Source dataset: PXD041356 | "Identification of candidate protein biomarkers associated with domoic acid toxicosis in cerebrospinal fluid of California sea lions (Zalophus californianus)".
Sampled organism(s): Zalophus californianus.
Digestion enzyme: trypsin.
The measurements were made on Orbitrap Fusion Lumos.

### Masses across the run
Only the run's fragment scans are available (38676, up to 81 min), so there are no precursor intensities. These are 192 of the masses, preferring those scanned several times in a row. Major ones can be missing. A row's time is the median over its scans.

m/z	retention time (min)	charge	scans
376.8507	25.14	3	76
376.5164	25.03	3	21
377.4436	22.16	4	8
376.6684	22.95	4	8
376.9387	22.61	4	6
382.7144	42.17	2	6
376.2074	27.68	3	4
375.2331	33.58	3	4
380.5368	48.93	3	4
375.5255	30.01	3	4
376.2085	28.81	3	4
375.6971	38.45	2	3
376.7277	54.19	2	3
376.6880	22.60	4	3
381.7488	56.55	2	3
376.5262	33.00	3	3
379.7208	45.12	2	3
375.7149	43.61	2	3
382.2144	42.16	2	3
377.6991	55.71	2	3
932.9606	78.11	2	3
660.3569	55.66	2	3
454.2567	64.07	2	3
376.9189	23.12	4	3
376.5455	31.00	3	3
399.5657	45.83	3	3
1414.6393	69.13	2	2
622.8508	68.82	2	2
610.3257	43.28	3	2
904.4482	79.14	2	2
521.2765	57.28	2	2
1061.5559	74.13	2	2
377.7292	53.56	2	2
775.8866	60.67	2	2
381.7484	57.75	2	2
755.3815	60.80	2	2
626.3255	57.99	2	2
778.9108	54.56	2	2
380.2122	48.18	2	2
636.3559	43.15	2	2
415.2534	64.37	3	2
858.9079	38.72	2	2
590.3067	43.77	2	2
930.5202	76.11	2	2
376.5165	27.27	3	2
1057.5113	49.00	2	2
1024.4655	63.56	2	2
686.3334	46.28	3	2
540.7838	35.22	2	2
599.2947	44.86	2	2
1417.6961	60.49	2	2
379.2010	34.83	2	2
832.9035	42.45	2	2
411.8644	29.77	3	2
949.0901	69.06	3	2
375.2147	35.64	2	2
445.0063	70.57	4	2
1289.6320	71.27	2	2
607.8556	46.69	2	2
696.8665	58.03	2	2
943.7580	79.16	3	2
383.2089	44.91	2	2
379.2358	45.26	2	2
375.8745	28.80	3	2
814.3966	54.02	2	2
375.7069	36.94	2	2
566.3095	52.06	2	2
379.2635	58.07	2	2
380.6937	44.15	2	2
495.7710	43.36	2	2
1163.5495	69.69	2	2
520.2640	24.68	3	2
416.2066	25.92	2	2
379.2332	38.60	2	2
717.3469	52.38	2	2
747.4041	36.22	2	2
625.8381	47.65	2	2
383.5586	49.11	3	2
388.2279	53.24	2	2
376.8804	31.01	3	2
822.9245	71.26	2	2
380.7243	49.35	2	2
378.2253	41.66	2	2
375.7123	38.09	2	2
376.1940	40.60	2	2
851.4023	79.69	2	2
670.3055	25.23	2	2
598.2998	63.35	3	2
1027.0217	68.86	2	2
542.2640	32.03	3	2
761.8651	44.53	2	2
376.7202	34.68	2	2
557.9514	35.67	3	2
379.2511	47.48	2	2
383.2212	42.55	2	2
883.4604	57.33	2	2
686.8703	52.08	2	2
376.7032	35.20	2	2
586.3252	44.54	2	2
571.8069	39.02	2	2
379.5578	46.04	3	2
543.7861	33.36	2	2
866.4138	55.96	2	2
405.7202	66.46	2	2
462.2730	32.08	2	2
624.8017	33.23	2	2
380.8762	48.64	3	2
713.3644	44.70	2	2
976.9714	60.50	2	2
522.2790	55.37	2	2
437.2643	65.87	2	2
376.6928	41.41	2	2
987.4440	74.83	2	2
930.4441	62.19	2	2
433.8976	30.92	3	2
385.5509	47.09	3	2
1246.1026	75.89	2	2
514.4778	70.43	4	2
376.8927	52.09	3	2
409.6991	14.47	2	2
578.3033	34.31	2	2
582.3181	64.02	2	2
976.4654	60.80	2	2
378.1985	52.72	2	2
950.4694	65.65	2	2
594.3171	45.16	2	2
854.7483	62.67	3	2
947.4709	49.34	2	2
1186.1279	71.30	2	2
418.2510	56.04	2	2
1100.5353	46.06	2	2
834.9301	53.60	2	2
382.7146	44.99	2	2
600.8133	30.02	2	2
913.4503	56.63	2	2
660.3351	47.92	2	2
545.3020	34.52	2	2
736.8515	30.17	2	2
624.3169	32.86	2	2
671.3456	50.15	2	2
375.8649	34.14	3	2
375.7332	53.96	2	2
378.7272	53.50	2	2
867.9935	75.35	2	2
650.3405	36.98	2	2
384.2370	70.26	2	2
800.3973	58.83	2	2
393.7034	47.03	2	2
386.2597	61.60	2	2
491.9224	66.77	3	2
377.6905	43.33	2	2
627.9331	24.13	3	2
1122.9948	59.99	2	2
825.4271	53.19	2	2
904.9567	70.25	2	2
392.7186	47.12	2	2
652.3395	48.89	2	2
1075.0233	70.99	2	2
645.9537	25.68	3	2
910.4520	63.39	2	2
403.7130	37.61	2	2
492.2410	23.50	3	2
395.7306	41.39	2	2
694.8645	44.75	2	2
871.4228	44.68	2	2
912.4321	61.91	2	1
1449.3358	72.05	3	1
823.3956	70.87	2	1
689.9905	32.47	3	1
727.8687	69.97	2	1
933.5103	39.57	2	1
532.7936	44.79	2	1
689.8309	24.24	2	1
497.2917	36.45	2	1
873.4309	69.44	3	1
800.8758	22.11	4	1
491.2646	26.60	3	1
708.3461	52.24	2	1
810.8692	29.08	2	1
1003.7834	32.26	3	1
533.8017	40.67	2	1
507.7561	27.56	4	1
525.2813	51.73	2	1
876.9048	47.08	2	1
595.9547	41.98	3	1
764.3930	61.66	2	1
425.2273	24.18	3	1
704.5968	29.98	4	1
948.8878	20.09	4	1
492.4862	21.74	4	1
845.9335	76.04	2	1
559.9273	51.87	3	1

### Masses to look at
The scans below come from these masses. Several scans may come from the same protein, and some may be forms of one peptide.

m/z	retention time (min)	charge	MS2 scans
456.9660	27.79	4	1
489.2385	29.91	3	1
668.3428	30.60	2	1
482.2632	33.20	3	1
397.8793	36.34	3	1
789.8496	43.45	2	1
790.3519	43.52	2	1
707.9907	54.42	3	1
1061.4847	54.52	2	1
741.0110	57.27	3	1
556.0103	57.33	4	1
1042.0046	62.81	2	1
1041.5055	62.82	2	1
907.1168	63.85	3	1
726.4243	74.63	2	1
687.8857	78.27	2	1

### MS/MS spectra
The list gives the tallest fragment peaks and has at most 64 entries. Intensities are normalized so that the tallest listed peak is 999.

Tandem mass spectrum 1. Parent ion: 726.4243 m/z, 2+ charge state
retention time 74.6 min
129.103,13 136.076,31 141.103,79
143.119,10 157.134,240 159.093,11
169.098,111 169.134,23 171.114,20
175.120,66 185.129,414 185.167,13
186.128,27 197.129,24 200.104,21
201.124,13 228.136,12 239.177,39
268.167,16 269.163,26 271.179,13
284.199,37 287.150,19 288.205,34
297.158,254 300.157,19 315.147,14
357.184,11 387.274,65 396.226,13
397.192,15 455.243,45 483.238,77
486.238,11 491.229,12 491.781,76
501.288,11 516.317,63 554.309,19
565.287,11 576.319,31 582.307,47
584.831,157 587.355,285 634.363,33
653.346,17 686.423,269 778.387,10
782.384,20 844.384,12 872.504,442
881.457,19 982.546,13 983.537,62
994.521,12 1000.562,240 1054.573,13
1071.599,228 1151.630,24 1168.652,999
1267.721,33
Interpretation: ALVPAQWVAEVLR (99%)
From: Sulfurtransferase (MPST, A0A6J2CXZ3)
Fragment assignments:
- int(PA-CO), 141.103
- int(VA-CO), 143.119
- a2+, 157.134
- immonium W, 159.093
- int(PA), 169.098
- int(VP-CO), 169.134
- int(VA), 171.114
- y1+, 175.120
- b2+, 185.129
- int(VP), 197.129
- int(AQ), 200.104
- int(VPA), 268.167
- y2-NH3+, 271.179
- b3+, 284.199
- int(QW-CO), 287.150
- y2+, 288.205
- int(PAQ), 297.158
- int(VAE), 300.157
- int(QW), 315.147
- y3+, 387.274
- int(VPAQ), 396.226
- int(PAQW), 483.238
- int(WVAE), 486.238
- y8-H2O++, 491.781
- y4+, 516.317
- y10-NH3++, 576.319
- int(PAQWV), 582.307
- y10++, 584.831
- y5+, 587.355
- y11++, 634.363
- int(PAQWVA), 653.346
- y6+, 686.423
- y7+, 872.504
- y8-H2O+, 982.546
- y8-NH3+, 983.537
- y8+, 1000.562
- y9-NH3+, 1054.573
- y9+, 1071.599
- y10-NH3+, 1151.630
- y10+, 1168.652
- y11+, 1267.721

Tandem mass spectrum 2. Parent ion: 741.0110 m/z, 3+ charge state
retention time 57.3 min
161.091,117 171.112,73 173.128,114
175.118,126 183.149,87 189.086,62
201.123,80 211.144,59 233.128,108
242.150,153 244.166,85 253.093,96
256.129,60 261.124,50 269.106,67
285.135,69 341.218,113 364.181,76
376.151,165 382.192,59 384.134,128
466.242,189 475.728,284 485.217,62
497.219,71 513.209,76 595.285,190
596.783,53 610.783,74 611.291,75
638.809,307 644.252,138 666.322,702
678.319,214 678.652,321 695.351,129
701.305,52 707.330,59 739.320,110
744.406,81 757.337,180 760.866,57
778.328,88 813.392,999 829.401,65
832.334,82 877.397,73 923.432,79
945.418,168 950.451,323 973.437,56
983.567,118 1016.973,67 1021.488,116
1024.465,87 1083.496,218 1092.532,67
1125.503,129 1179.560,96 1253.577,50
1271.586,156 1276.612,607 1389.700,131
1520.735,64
Interpretation: TSPYDHMLPSAAHFAEYAGR (99%)
From: Sulfurtransferase (MPST, A0A6J2CXZ3)
Fragment assignments:
- a2+, 161.091
- y1+, 175.118
- int(LP-CO), 183.149
- b2+, 189.086
- int(LP), 211.144
- int(PY-CO), 233.128
- int(DH), 253.093
- int(PSA), 256.129
- int(PY), 261.124
- int(HM), 269.106
- int(HF), 285.135
- int(PYD), 376.151
- int(HML), 382.192
- int(DHM), 384.134
- y4+, 466.242
- y8++, 475.728
- int(HFAE), 485.217
- int(DHML), 497.219
- int(PYDH), 513.209
- y5+, 595.285
- y12++, 638.809
- int(PYDHM), 644.252
- y6+, 666.322
- y18+++, 678.319
- y18+++ 13C, 678.652
- y13++, 695.351
- y19+++, 707.330
- int(PYDHML), 757.337
- y14++, 760.866
- y7+, 813.392
- y15++, 829.401
- b7+, 832.334
- b8+, 945.418
- y8+, 950.451
- y18++, 1016.973
- y9+, 1021.488
- b9-H2O+, 1024.465
- y10+, 1092.532
- y11+, 1179.560
- b12-H2O+, 1253.577
- b12+, 1271.586
- y12+, 1276.612
- y13+, 1389.700
- y14+, 1520.735
Probable co-eluting peptide: GLAITFVSDENDAK, 2+, precursor 740.37. Ions: b2+ 171.112, b3+ 242.150, y7+ 778.328, y8+ 877.397, y10+ 1125.503

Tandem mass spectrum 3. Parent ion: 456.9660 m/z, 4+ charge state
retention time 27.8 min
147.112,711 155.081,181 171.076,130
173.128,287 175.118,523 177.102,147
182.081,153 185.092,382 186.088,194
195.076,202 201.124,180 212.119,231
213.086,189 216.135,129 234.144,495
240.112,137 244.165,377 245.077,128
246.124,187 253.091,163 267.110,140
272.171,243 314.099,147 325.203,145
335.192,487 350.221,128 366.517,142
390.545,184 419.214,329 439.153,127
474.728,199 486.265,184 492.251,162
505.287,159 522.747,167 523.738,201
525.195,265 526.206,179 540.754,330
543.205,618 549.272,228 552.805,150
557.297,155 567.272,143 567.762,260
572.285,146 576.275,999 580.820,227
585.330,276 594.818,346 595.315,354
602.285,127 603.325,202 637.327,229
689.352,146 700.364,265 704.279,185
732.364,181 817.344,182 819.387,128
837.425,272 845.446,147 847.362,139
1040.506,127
Interpretation: QTEDSLANEHDHLTSK (99%)
From: Kinectin isoform X1 (KTN1, A0A6J2AZ53)
Fragment assignments:
- y1+, 147.112
- b2-NH3+, 213.086
- y2-H2O+, 216.135
- y2+, 234.144
- y3+, 335.192
- y7++, 419.214
- y8-H2O++, 474.728
- y9++, 540.754
- b5-H2O+, 543.205
- y10-H2O++, 567.272
- y10-NH3++, 567.762
- y10++, 576.275
- y5+, 585.330
- y6+, 700.364
- y7+, 837.425

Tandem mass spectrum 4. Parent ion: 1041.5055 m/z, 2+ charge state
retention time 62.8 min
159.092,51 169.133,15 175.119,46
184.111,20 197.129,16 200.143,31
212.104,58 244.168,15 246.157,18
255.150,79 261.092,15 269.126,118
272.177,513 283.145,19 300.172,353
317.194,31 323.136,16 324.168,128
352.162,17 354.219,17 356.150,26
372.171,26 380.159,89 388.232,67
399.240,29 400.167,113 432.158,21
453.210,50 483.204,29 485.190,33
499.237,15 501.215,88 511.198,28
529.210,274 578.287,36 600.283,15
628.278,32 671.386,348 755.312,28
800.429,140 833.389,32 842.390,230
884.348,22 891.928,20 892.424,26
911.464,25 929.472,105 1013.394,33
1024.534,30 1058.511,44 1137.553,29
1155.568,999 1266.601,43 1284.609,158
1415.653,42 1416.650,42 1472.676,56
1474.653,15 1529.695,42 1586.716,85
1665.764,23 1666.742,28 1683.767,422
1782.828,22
Interpretation: WIVPGGGMEPEEEPSVAAAR (99%)
From: diphosphoinositol-polyphosphate diphosphatase (NUDT3, A0A6J2DZ48)
Fragment assignments:
- immonium W, 159.092
- int(VP-CO), 169.133
- y1+, 175.119
- int(VP), 197.129
- int(PGG), 212.104
- y2+, 246.157
- int(ME), 261.092
- int(PGGG), 269.126
- a2+, 272.177
- b2+, 300.172
- y3+, 317.194
- y4+, 388.232
- b3+, 399.240
- int(PGGGM), 400.167
- int(EPEE), 485.190
- int(PGGGME), 529.210
- y11++, 578.287
- y7+, 671.386
- y8+, 800.429
- y17-H2O++, 833.389
- y17++, 842.390
- y18++, 891.928
- y18++ 13C, 892.424
- y9-H2O+, 911.464
- y9+, 929.472
- y10+, 1058.511
- y11-H2O+, 1137.553
- y11+, 1155.568
- y12-H2O+, 1266.601
- y12+, 1284.609
- y13+, 1415.653
- y13+ 13C, 1416.650
- y14+, 1472.676
- y15+, 1529.695
- y16+, 1586.716
- y17-H2O+, 1665.764
- y17-NH3+, 1666.742
- y17+, 1683.767
- y18+, 1782.828

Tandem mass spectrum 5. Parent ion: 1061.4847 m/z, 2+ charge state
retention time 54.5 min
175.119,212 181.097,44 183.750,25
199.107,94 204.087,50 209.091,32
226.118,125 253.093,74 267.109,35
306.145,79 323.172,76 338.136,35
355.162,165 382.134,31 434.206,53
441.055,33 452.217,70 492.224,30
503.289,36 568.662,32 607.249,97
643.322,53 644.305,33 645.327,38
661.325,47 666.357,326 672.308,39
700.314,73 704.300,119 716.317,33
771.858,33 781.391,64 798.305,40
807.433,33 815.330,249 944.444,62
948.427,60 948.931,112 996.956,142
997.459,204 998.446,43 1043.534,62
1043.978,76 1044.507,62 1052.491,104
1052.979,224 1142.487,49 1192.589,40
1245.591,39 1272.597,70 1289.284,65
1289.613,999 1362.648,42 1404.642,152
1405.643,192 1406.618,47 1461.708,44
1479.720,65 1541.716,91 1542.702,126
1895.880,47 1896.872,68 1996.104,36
Interpretation: EPPQEHDPFTYDYQSLR (99%)
From: FXYD domain-containing ion transport regulator (FXYD1, A0A6J2F7N5)
Fragment assignments:
- y1+, 175.119
- a2+, 199.107
- b2-H2O+, 209.091
- int(PQ), 226.118
- int(HD), 253.093
- int(EH), 267.109
- b3-H2O+, 306.145
- int(PPQ), 323.172
- int(PQE), 355.162
- int(EHD), 382.134
- b4-H2O+, 434.206
- b4+, 452.217
- y4+, 503.289
- int(PQEHD), 607.249
- y5+, 666.357
- b6-H2O+, 700.314
- int(PPQEHD), 704.300
- y6+, 781.391
- b7-H2O+, 815.330
- y7+, 944.444
- y15++, 948.427
- y15++ 13C, 948.931
- y16++, 996.956
- y16++ 13C, 997.459
- p-NH3++, 1052.979
- y10-NH3+, 1272.597
- y10+, 1289.613
- y11+, 1404.642
- y11+ 13C, 1405.643
- y12+, 1541.716
- y15+, 1895.880
- y15+ 13C, 1896.872

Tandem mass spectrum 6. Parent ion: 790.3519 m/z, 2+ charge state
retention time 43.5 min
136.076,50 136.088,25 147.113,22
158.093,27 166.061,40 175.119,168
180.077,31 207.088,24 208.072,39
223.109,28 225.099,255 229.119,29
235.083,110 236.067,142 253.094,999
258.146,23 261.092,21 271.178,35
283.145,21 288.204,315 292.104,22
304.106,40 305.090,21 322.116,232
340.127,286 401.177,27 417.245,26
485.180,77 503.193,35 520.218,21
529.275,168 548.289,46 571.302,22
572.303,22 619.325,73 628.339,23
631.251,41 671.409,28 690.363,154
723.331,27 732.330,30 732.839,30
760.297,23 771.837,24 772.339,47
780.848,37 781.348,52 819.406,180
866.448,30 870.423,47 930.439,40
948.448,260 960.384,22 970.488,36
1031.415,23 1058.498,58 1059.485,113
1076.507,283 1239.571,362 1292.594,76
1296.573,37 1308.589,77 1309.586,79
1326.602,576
Interpretation: DHSYQEEAAMELR as its M+1 isotope (99%)
From: Myelin-oligodendrocyte glycoprotein (MOG, A0A6J2DYS1)
Fragment assignments:
- immonium Y, 136.076
- y1-NH3+, 158.093
- y1+, 175.119
- a2+, 225.099
- b2-H2O+, 235.083
- b2+, 253.094
- int(ME), 261.092
- y2-NH3+, 271.178
- y2+, 288.204
- b3-H2O+, 322.116
- b3+, 340.127
- y3+, 417.245
- b4-H2O+, 485.180
- b4+, 503.193
- y4+, 548.289
- y5+, 619.325
- b5+, 631.251
- y6+, 690.363
- y12-H2O++, 723.331
- y12++, 732.330
- b6+, 760.297
- p-H2O++, 780.848
- p-H2O++ 13C, 781.348
- y7+, 819.406
- y8-H2O+, 930.439
- y8+, 948.448
- b8+, 960.384
- b9+, 1031.415
- y9-H2O+, 1058.498
- y9-NH3+, 1059.485
- y9+, 1076.507
- y10+, 1239.571
- y11-H2O+, 1308.589
- y11-NH3+, 1309.586
- y11+, 1326.602

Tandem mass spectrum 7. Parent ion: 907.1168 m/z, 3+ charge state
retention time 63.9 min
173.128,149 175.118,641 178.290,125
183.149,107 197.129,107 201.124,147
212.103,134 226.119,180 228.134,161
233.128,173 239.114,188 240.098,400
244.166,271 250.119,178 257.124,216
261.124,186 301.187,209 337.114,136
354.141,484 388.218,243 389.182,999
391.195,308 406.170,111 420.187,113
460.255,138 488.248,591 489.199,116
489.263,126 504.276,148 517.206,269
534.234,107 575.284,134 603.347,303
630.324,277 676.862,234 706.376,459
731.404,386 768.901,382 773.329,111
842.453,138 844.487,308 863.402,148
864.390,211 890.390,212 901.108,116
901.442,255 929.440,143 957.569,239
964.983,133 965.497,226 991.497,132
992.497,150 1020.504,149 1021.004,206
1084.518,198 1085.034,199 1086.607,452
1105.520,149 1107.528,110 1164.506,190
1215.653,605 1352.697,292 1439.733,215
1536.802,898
Interpretation: QQNYQQASSFPSHEELLQVISER as its M+1 isotope (99%)
From: Kinectin isoform X1 (KTN1, A0A6J2AZ53)
Fragment assignments:
- int(IS-CO), 173.128
- y1+, 175.118
- int(IS), 201.124
- int(QV), 228.134
- b2-H2O+, 239.114
- b2-NH3+, 240.098
- b2+, 257.124
- b3-NH3+, 354.141
- y3+, 391.195
- int(QNY), 406.170
- int(YQQ), 420.187
- y4+, 504.276
- b4-NH3+, 517.206
- b4+, 534.234
- y5+, 603.347
- y11++, 676.862
- y6+, 731.404
- y13++, 768.901
- b6-NH3+, 773.329
- y7+, 844.487
- p-NH3+++, 901.108
- p-NH3+++ 13C, 901.442
- y8+, 957.569
- y17++, 964.983
- y18-NH3++, 1020.504
- y18-NH3++ 13C, 1021.004
- y19-NH3++, 1084.518
- y9+, 1086.607
- b10-H2O+, 1164.506
- y10+, 1215.653
- y11+, 1352.697
- y12+, 1439.733
- y13+, 1536.802

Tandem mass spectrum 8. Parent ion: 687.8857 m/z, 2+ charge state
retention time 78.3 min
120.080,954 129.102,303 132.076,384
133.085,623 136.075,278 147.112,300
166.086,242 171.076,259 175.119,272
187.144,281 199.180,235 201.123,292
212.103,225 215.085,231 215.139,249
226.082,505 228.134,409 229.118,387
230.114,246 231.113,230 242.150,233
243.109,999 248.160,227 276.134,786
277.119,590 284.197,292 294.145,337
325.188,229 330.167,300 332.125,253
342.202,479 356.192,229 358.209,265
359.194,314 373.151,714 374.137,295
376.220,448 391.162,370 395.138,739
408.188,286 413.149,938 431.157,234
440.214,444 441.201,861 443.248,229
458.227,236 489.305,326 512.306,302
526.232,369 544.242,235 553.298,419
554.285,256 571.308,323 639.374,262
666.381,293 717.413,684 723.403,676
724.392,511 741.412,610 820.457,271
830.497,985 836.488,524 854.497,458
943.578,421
Interpretation: QTLDLLGLINQF (99%)
From: G-protein coupled receptor 37-like 1 (GPR37L1, A0A6J2EBT0)
Fragment assignments:
- immonium F, 120.080
- y1+, 166.086
- b2-H2O+, 212.103
- b2+, 230.114
- y2-H2O+, 276.134
- y2-NH3+, 277.119
- int(LLG), 284.197
- y2+, 294.145
- b3-H2O+, 325.188
- int(TLD), 330.167
- int(LDL), 342.202
- int(INQ), 356.192
- y3-NH3+, 391.162
- y3+, 408.188
- b4-H2O+, 440.214
- b4-NH3+, 441.201
- int(TLDL), 443.248
- b4+, 458.227
- b5-H2O+, 553.298
- b5-NH3+, 554.285
- b5+, 571.308
- b6-H2O+, 666.381
- b7-H2O+, 723.403
- b7-NH3+, 724.392
- b7+, 741.412
- b8-H2O+, 836.488
- b8+, 854.497

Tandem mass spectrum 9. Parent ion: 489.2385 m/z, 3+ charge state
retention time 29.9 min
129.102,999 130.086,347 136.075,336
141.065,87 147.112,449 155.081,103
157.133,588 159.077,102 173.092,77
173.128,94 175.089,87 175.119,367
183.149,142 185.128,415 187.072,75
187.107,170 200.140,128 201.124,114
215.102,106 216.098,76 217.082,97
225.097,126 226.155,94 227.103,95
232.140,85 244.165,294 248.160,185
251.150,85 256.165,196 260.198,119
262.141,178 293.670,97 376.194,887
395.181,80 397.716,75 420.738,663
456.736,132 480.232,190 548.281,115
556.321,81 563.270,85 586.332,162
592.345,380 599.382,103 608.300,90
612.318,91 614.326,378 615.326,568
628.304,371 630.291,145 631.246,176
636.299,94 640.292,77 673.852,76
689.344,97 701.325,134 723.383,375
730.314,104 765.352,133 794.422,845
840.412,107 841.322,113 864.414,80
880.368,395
Interpretation: KYQSEEDPLGGSR (99%)
From: 2-methoxy-6-polyprenyl-1,4-benzoquinol methylase, mitochondrial (COQ5, A0A6J2BMC9)
Fragment assignments:
- immonium Y, 136.075
- y1+, 175.119
- y6++, 293.670
- y4+, 376.194
- y9++, 480.232
- y6+, 586.332
- b5+, 636.299
- b6+, 765.352
- b7+, 880.368

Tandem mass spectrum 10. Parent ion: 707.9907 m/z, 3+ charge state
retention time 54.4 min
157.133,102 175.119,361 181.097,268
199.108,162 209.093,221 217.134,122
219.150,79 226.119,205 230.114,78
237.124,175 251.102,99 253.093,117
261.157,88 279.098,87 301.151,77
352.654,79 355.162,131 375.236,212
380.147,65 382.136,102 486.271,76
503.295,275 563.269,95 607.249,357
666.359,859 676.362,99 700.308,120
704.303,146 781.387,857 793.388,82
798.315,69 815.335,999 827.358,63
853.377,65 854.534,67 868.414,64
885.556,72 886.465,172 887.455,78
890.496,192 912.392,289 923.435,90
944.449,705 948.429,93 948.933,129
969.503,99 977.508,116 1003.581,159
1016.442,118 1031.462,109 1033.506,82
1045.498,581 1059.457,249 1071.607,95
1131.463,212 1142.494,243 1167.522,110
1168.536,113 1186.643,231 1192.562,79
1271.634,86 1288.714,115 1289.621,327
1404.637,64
Same neutral mass as scan 5, in a different charge state and at about the same time. Shared peaks include scan 5's y1+, y4+, y5+, y6+, y7+, y10+, y11+ and y15++.
Interpretation: EPPQEHDPFTYDYQSLR (99%)
From: FXYD domain-containing ion transport regulator (FXYD1, A0A6J2F7N5)
Fragment assignments:
- y1+, 175.119
- a2+, 199.108
- b2-H2O+, 209.093
- int(PQ), 226.119
- int(YD-CO), 251.102
- int(HD), 253.093
- int(YD), 279.098
- int(PQE), 355.162
- y3+, 375.236
- int(TYD), 380.147
- int(EHD), 382.136
- y4-NH3+, 486.271
- y4+, 503.295
- int(PQEHD), 607.249
- y5+, 666.359
- b6-H2O+, 700.308
- int(PPQEHD), 704.303
- y6+, 781.387
- b7-H2O+, 815.335
- y13-NH3++, 827.358
- b8-H2O+, 912.392
- y7+, 944.449
- y15++, 948.429
- y15++ 13C, 948.933
- y8+, 1045.498
- b9-H2O+, 1059.457
- y9+, 1192.562
- y10+, 1289.621
- y11+, 1404.637

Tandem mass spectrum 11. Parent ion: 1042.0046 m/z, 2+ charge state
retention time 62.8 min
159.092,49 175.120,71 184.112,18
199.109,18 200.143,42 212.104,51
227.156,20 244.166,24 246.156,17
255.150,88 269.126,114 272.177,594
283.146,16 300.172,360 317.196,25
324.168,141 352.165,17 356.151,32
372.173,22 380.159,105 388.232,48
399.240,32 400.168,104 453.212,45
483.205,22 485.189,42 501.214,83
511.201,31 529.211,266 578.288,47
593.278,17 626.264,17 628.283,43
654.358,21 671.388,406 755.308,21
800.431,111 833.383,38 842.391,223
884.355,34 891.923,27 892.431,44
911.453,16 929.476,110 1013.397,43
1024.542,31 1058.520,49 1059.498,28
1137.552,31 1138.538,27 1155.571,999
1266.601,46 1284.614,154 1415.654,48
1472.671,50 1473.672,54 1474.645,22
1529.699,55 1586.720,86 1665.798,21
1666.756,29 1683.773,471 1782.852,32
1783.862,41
Interpretation: WIVPGGGMEPEEEPSVAAAR as its M+1 isotope (99%)
From: diphosphoinositol-polyphosphate diphosphatase (NUDT3, A0A6J2DZ48)
Fragment assignments:
- immonium W, 159.092
- y1+, 175.120
- int(PGG), 212.104
- y2+, 246.156
- int(PGGG), 269.126
- a2+, 272.177
- b2+, 300.172
- y3+, 317.196
- y4+, 388.232
- b3+, 399.240
- int(PGGGM), 400.168
- int(EPEE), 485.189
- int(PGGGME), 529.211
- y11++, 578.288
- y7-NH3+, 654.358
- y7+, 671.388
- y8+, 800.431
- y17-H2O++, 833.383
- y17++, 842.391
- y18++, 891.923
- y18++ 13C, 892.431
- y9+, 929.476
- y10+, 1058.520
- y11-H2O+, 1137.552
- y11-NH3+, 1138.538
- y11+, 1155.571
- y12-H2O+, 1266.601
- y12+, 1284.614
- y13+, 1415.654
- y14+, 1472.671
- y14+ 13C, 1473.672
- y15+, 1529.699
- y16+, 1586.720
- y17-NH3+, 1666.756
- y17+, 1683.773
- y18+, 1782.852
- y18+ 13C, 1783.862

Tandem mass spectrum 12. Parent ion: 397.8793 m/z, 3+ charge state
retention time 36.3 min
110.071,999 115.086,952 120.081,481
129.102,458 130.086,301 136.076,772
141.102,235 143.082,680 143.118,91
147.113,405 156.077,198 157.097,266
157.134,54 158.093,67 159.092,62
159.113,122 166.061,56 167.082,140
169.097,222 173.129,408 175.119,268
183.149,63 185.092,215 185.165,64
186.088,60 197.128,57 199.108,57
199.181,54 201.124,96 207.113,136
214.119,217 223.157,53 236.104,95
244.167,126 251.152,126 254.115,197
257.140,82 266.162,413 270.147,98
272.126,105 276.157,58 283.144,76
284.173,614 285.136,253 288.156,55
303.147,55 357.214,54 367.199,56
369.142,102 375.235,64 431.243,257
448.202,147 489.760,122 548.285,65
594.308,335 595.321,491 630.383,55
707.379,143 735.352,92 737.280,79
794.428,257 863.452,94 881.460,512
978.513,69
Interpretation: AAAPSSIYFHK (99%)
From: G-protein coupled receptor 37-like 1 (GPR37L1, A0A6J2EBT0)
Fragment assignments:
- immonium H, 110.071
- a2+, 115.086
- immonium F, 120.081
- y1-H2O+, 129.102
- y1-NH3+, 130.086
- immonium Y, 136.076
- int(AP-CO), 141.102
- b2+, 143.082
- y1+, 147.113
- int(PS-CO), 157.097
- int(PS-H2O), 167.082
- int(AP), 169.097
- int(SI-CO), 173.129
- int(PS), 185.092
- int(SI), 201.124
- b3+, 214.119
- int(PSS-H2O), 254.115
- int(FH-CO), 257.140
- y2-H2O+, 266.162
- int(SSI-H2O), 270.147
- int(PSS), 272.126
- y2+, 284.173
- int(FH), 285.136
- int(SSI), 288.156
- y3+, 431.243
- int(YFH), 448.202
- y8++, 489.760
- y4+, 594.308
- y5+, 707.379
- y6+, 794.428
- y7-H2O+, 863.452
- y7+, 881.460
- y8+, 978.513

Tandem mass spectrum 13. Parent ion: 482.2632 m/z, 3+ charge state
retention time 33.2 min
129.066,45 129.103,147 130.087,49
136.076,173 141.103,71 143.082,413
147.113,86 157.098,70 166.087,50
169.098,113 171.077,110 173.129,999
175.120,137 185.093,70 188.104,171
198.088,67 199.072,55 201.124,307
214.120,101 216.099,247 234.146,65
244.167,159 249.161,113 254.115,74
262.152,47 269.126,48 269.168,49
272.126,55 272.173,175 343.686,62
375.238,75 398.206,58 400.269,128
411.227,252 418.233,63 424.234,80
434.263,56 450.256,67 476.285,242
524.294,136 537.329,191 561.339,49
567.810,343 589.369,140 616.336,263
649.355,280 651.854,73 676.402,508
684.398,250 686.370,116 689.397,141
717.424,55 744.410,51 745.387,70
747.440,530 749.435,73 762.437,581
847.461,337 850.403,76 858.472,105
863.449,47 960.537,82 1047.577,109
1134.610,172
Relative to scan 12, this peptide measures about 253.15 Da heavier. The peaks in common include scan 12's b2+ and b3+. Moved by the same mass: that scan's y1+ to 400.269 (y3+ here), y2+ to 537.329 (y4+ here), y3+ to 684.398 (y5+ here), y4+ to 847.461 (y6+ here), y5+ to 960.537 (y7+ here).
Interpretation: AAAPSSIYFHKPR (99%)
From: G-protein coupled receptor 37-like 1 (GPR37L1, A0A6J2EBT0)
Fragment assignments:
- immonium Y, 136.076
- b2+, 143.082
- y1+, 175.120
- b3+, 214.120
- int(PSS-H2O), 254.115
- y4++, 269.168
- int(PSS), 272.126
- y2+, 272.173
- b5+, 398.206
- y3+, 400.269
- y10+++, 411.227
- y6++, 424.234
- y8++, 524.294
- y4+, 537.329
- y9++, 567.810
- y10++, 616.336
- y11++, 651.854
- y5+, 684.398
- y6+, 847.461
- y7+, 960.537
- y8+, 1047.577
- y9+, 1134.610

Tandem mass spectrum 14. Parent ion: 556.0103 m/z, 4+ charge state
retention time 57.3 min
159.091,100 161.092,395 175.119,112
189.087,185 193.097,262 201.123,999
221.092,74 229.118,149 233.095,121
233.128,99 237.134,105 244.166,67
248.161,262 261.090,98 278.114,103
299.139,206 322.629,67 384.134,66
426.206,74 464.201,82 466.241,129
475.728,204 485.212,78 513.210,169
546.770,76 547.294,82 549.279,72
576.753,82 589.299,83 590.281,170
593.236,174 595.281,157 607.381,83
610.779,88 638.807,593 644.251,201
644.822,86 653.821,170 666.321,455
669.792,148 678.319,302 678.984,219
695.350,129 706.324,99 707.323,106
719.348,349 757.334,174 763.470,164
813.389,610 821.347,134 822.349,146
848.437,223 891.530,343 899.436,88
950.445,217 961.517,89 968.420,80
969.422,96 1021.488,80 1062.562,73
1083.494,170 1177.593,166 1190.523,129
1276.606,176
Same neutral mass as scan 2, in a different charge state and at about the same time. Shared peaks include that scan's y8+, y8++, y9+, y12+, y12++, y13++, y18+++ and y19+++.
Interpretation: TSPYDHMLPSAAHFAEYAGR (99%)
From: Sulfurtransferase (MPST, A0A6J2CXZ3)
Fragment assignments:
- a2+, 161.092
- y1+, 175.119
- b2+, 189.087
- int(DHM), 384.134
- y12+++, 426.206
- b8-H2O++, 464.201
- y4+, 466.241
- y8++, 475.728
- int(HFAE), 485.212
- int(PYDH), 513.210
- y10++, 546.770
- y11++, 590.281
- y5+, 595.281
- y12++, 638.807
- int(PYDHM), 644.251
- y6+, 666.321
- y18+++, 678.319
- y13++, 695.350
- y19+++, 707.323
- int(PYDHML), 757.334
- y7+, 813.389
- y8+, 950.445
- y9+, 1021.488
- y12+, 1276.606

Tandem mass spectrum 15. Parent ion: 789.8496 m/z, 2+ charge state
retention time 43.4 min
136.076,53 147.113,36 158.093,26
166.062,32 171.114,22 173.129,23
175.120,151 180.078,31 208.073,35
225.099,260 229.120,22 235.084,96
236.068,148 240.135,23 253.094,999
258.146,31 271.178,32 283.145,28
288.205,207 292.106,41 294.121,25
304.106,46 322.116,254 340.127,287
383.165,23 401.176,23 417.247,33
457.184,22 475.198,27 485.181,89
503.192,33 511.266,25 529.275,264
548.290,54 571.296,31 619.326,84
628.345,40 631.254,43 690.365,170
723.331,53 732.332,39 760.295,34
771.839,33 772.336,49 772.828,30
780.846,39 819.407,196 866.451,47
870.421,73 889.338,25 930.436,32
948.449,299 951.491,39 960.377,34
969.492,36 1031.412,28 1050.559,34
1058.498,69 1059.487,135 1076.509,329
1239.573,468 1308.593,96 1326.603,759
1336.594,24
Interpretation: DHSYQEEAAMELR (99%)
From: Myelin-oligodendrocyte glycoprotein (MOG, A0A6J2DYS1)
Fragment assignments:
- immonium Y, 136.076
- y1-NH3+, 158.093
- y1+, 175.120
- a2+, 225.099
- b2-H2O+, 235.084
- b2+, 253.094
- y2-NH3+, 271.178
- y2+, 288.205
- b3-H2O+, 322.116
- b3+, 340.127
- y3+, 417.247
- a4+, 475.198
- b4-H2O+, 485.181
- b4+, 503.192
- y4+, 548.290
- y5+, 619.326
- b5+, 631.254
- y6+, 690.365
- y12-H2O++, 723.331
- y12++, 732.332
- b6+, 760.295
- p-H2O++, 780.846
- y7+, 819.407
- b7+, 889.338
- y8-H2O+, 930.436
- y8+, 948.449
- b8+, 960.377
- b9+, 1031.412
- y9-H2O+, 1058.498
- y9-NH3+, 1059.487
- y9+, 1076.509
- y10+, 1239.573
- y11-H2O+, 1308.593
- y11+, 1326.603
Probable co-eluting peptide: IGSLDNITHVPGGGNK, 2+, precursor 789.92. Ions: y1+ 147.113, b2+ 171.114, b3+ 258.146, y6+ 529.275, y7+ 628.345, y9+ 866.451, b9+ 951.491, b10+ 1050.559

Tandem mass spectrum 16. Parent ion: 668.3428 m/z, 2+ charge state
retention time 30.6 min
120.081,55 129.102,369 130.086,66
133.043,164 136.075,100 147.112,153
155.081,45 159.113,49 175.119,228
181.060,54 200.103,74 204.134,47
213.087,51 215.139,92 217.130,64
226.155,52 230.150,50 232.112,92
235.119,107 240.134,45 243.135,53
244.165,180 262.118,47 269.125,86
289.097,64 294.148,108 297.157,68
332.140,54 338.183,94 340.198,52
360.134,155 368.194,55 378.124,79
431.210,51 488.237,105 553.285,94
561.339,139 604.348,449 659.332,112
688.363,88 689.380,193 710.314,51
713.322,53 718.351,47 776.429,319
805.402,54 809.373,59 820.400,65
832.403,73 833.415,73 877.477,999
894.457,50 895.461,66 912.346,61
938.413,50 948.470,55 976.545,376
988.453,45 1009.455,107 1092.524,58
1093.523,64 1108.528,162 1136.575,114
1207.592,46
Interpretation: AGAC(cam)VTSQSTVVR (99%)
From: Selenoprotein O (SELENOO, A0A6J2D8E9)
Fragment assignments:
- immonium C(cam), 133.043
- y1+, 175.119
- b3+, 200.103
- int(GAC(cam)), 289.097
- a4+, 332.140
- b4+, 360.134
- y5+, 561.339
- p-H2O++, 659.332
- y7+, 776.429
- y8+, 877.477
- y9+, 976.545
- y10+, 1136.575

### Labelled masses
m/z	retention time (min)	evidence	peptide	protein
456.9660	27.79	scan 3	QTEDSLANEHDHLTSK	KTN1
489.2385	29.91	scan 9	KYQSEEDPLGGSR	COQ5
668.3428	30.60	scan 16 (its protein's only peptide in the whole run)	AGAC(cam)VTSQSTVVR	SELENOO (rests on one peptide)
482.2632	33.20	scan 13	AAAPSSIYFHKPR	GPR37L1
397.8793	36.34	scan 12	AAAPSSIYFHK	GPR37L1
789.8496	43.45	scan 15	DHSYQEEAAMELR	MOG
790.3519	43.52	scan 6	DHSYQEEAAMELR as its M+1 isotope	MOG
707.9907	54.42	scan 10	EPPQEHDPFTYDYQSLR	FXYD1
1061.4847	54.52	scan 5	EPPQEHDPFTYDYQSLR	FXYD1
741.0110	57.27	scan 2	TSPYDHMLPSAAHFAEYAGR	MPST
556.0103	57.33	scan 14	TSPYDHMLPSAAHFAEYAGR	MPST
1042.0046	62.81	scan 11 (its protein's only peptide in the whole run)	WIVPGGGMEPEEEPSVAAAR as its M+1 isotope	NUDT3 (rests on one peptide)
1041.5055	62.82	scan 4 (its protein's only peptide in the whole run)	WIVPGGGMEPEEEPSVAAAR	NUDT3 (rests on one peptide)
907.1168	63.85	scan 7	QQNYQQASSFPSHEELLQVISER as its M+1 isotope	KTN1
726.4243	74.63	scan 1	ALVPAQWVAEVLR	MPST
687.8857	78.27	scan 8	QTLDLLGLINQF	GPR37L1

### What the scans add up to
- Scans 1, 2 and 14: 2 peptides of Sulfurtransferase (MPST, A0A6J2CXZ3). These scans cover residues 32-44 and 92-111 of its 320 residues.
- Scans 3 and 7: 2 peptides of Kinectin isoform X1 (KTN1, A0A6J2AZ53). These scans cover residues 618-633 and 982-1004 of its 1368 residues.
- Scans 8, 12 and 13: 3 peptides of G-protein coupled receptor 37-like 1 (GPR37L1, A0A6J2EBT0). These scans cover residues 392-403 and 453-465 of its 477 residues.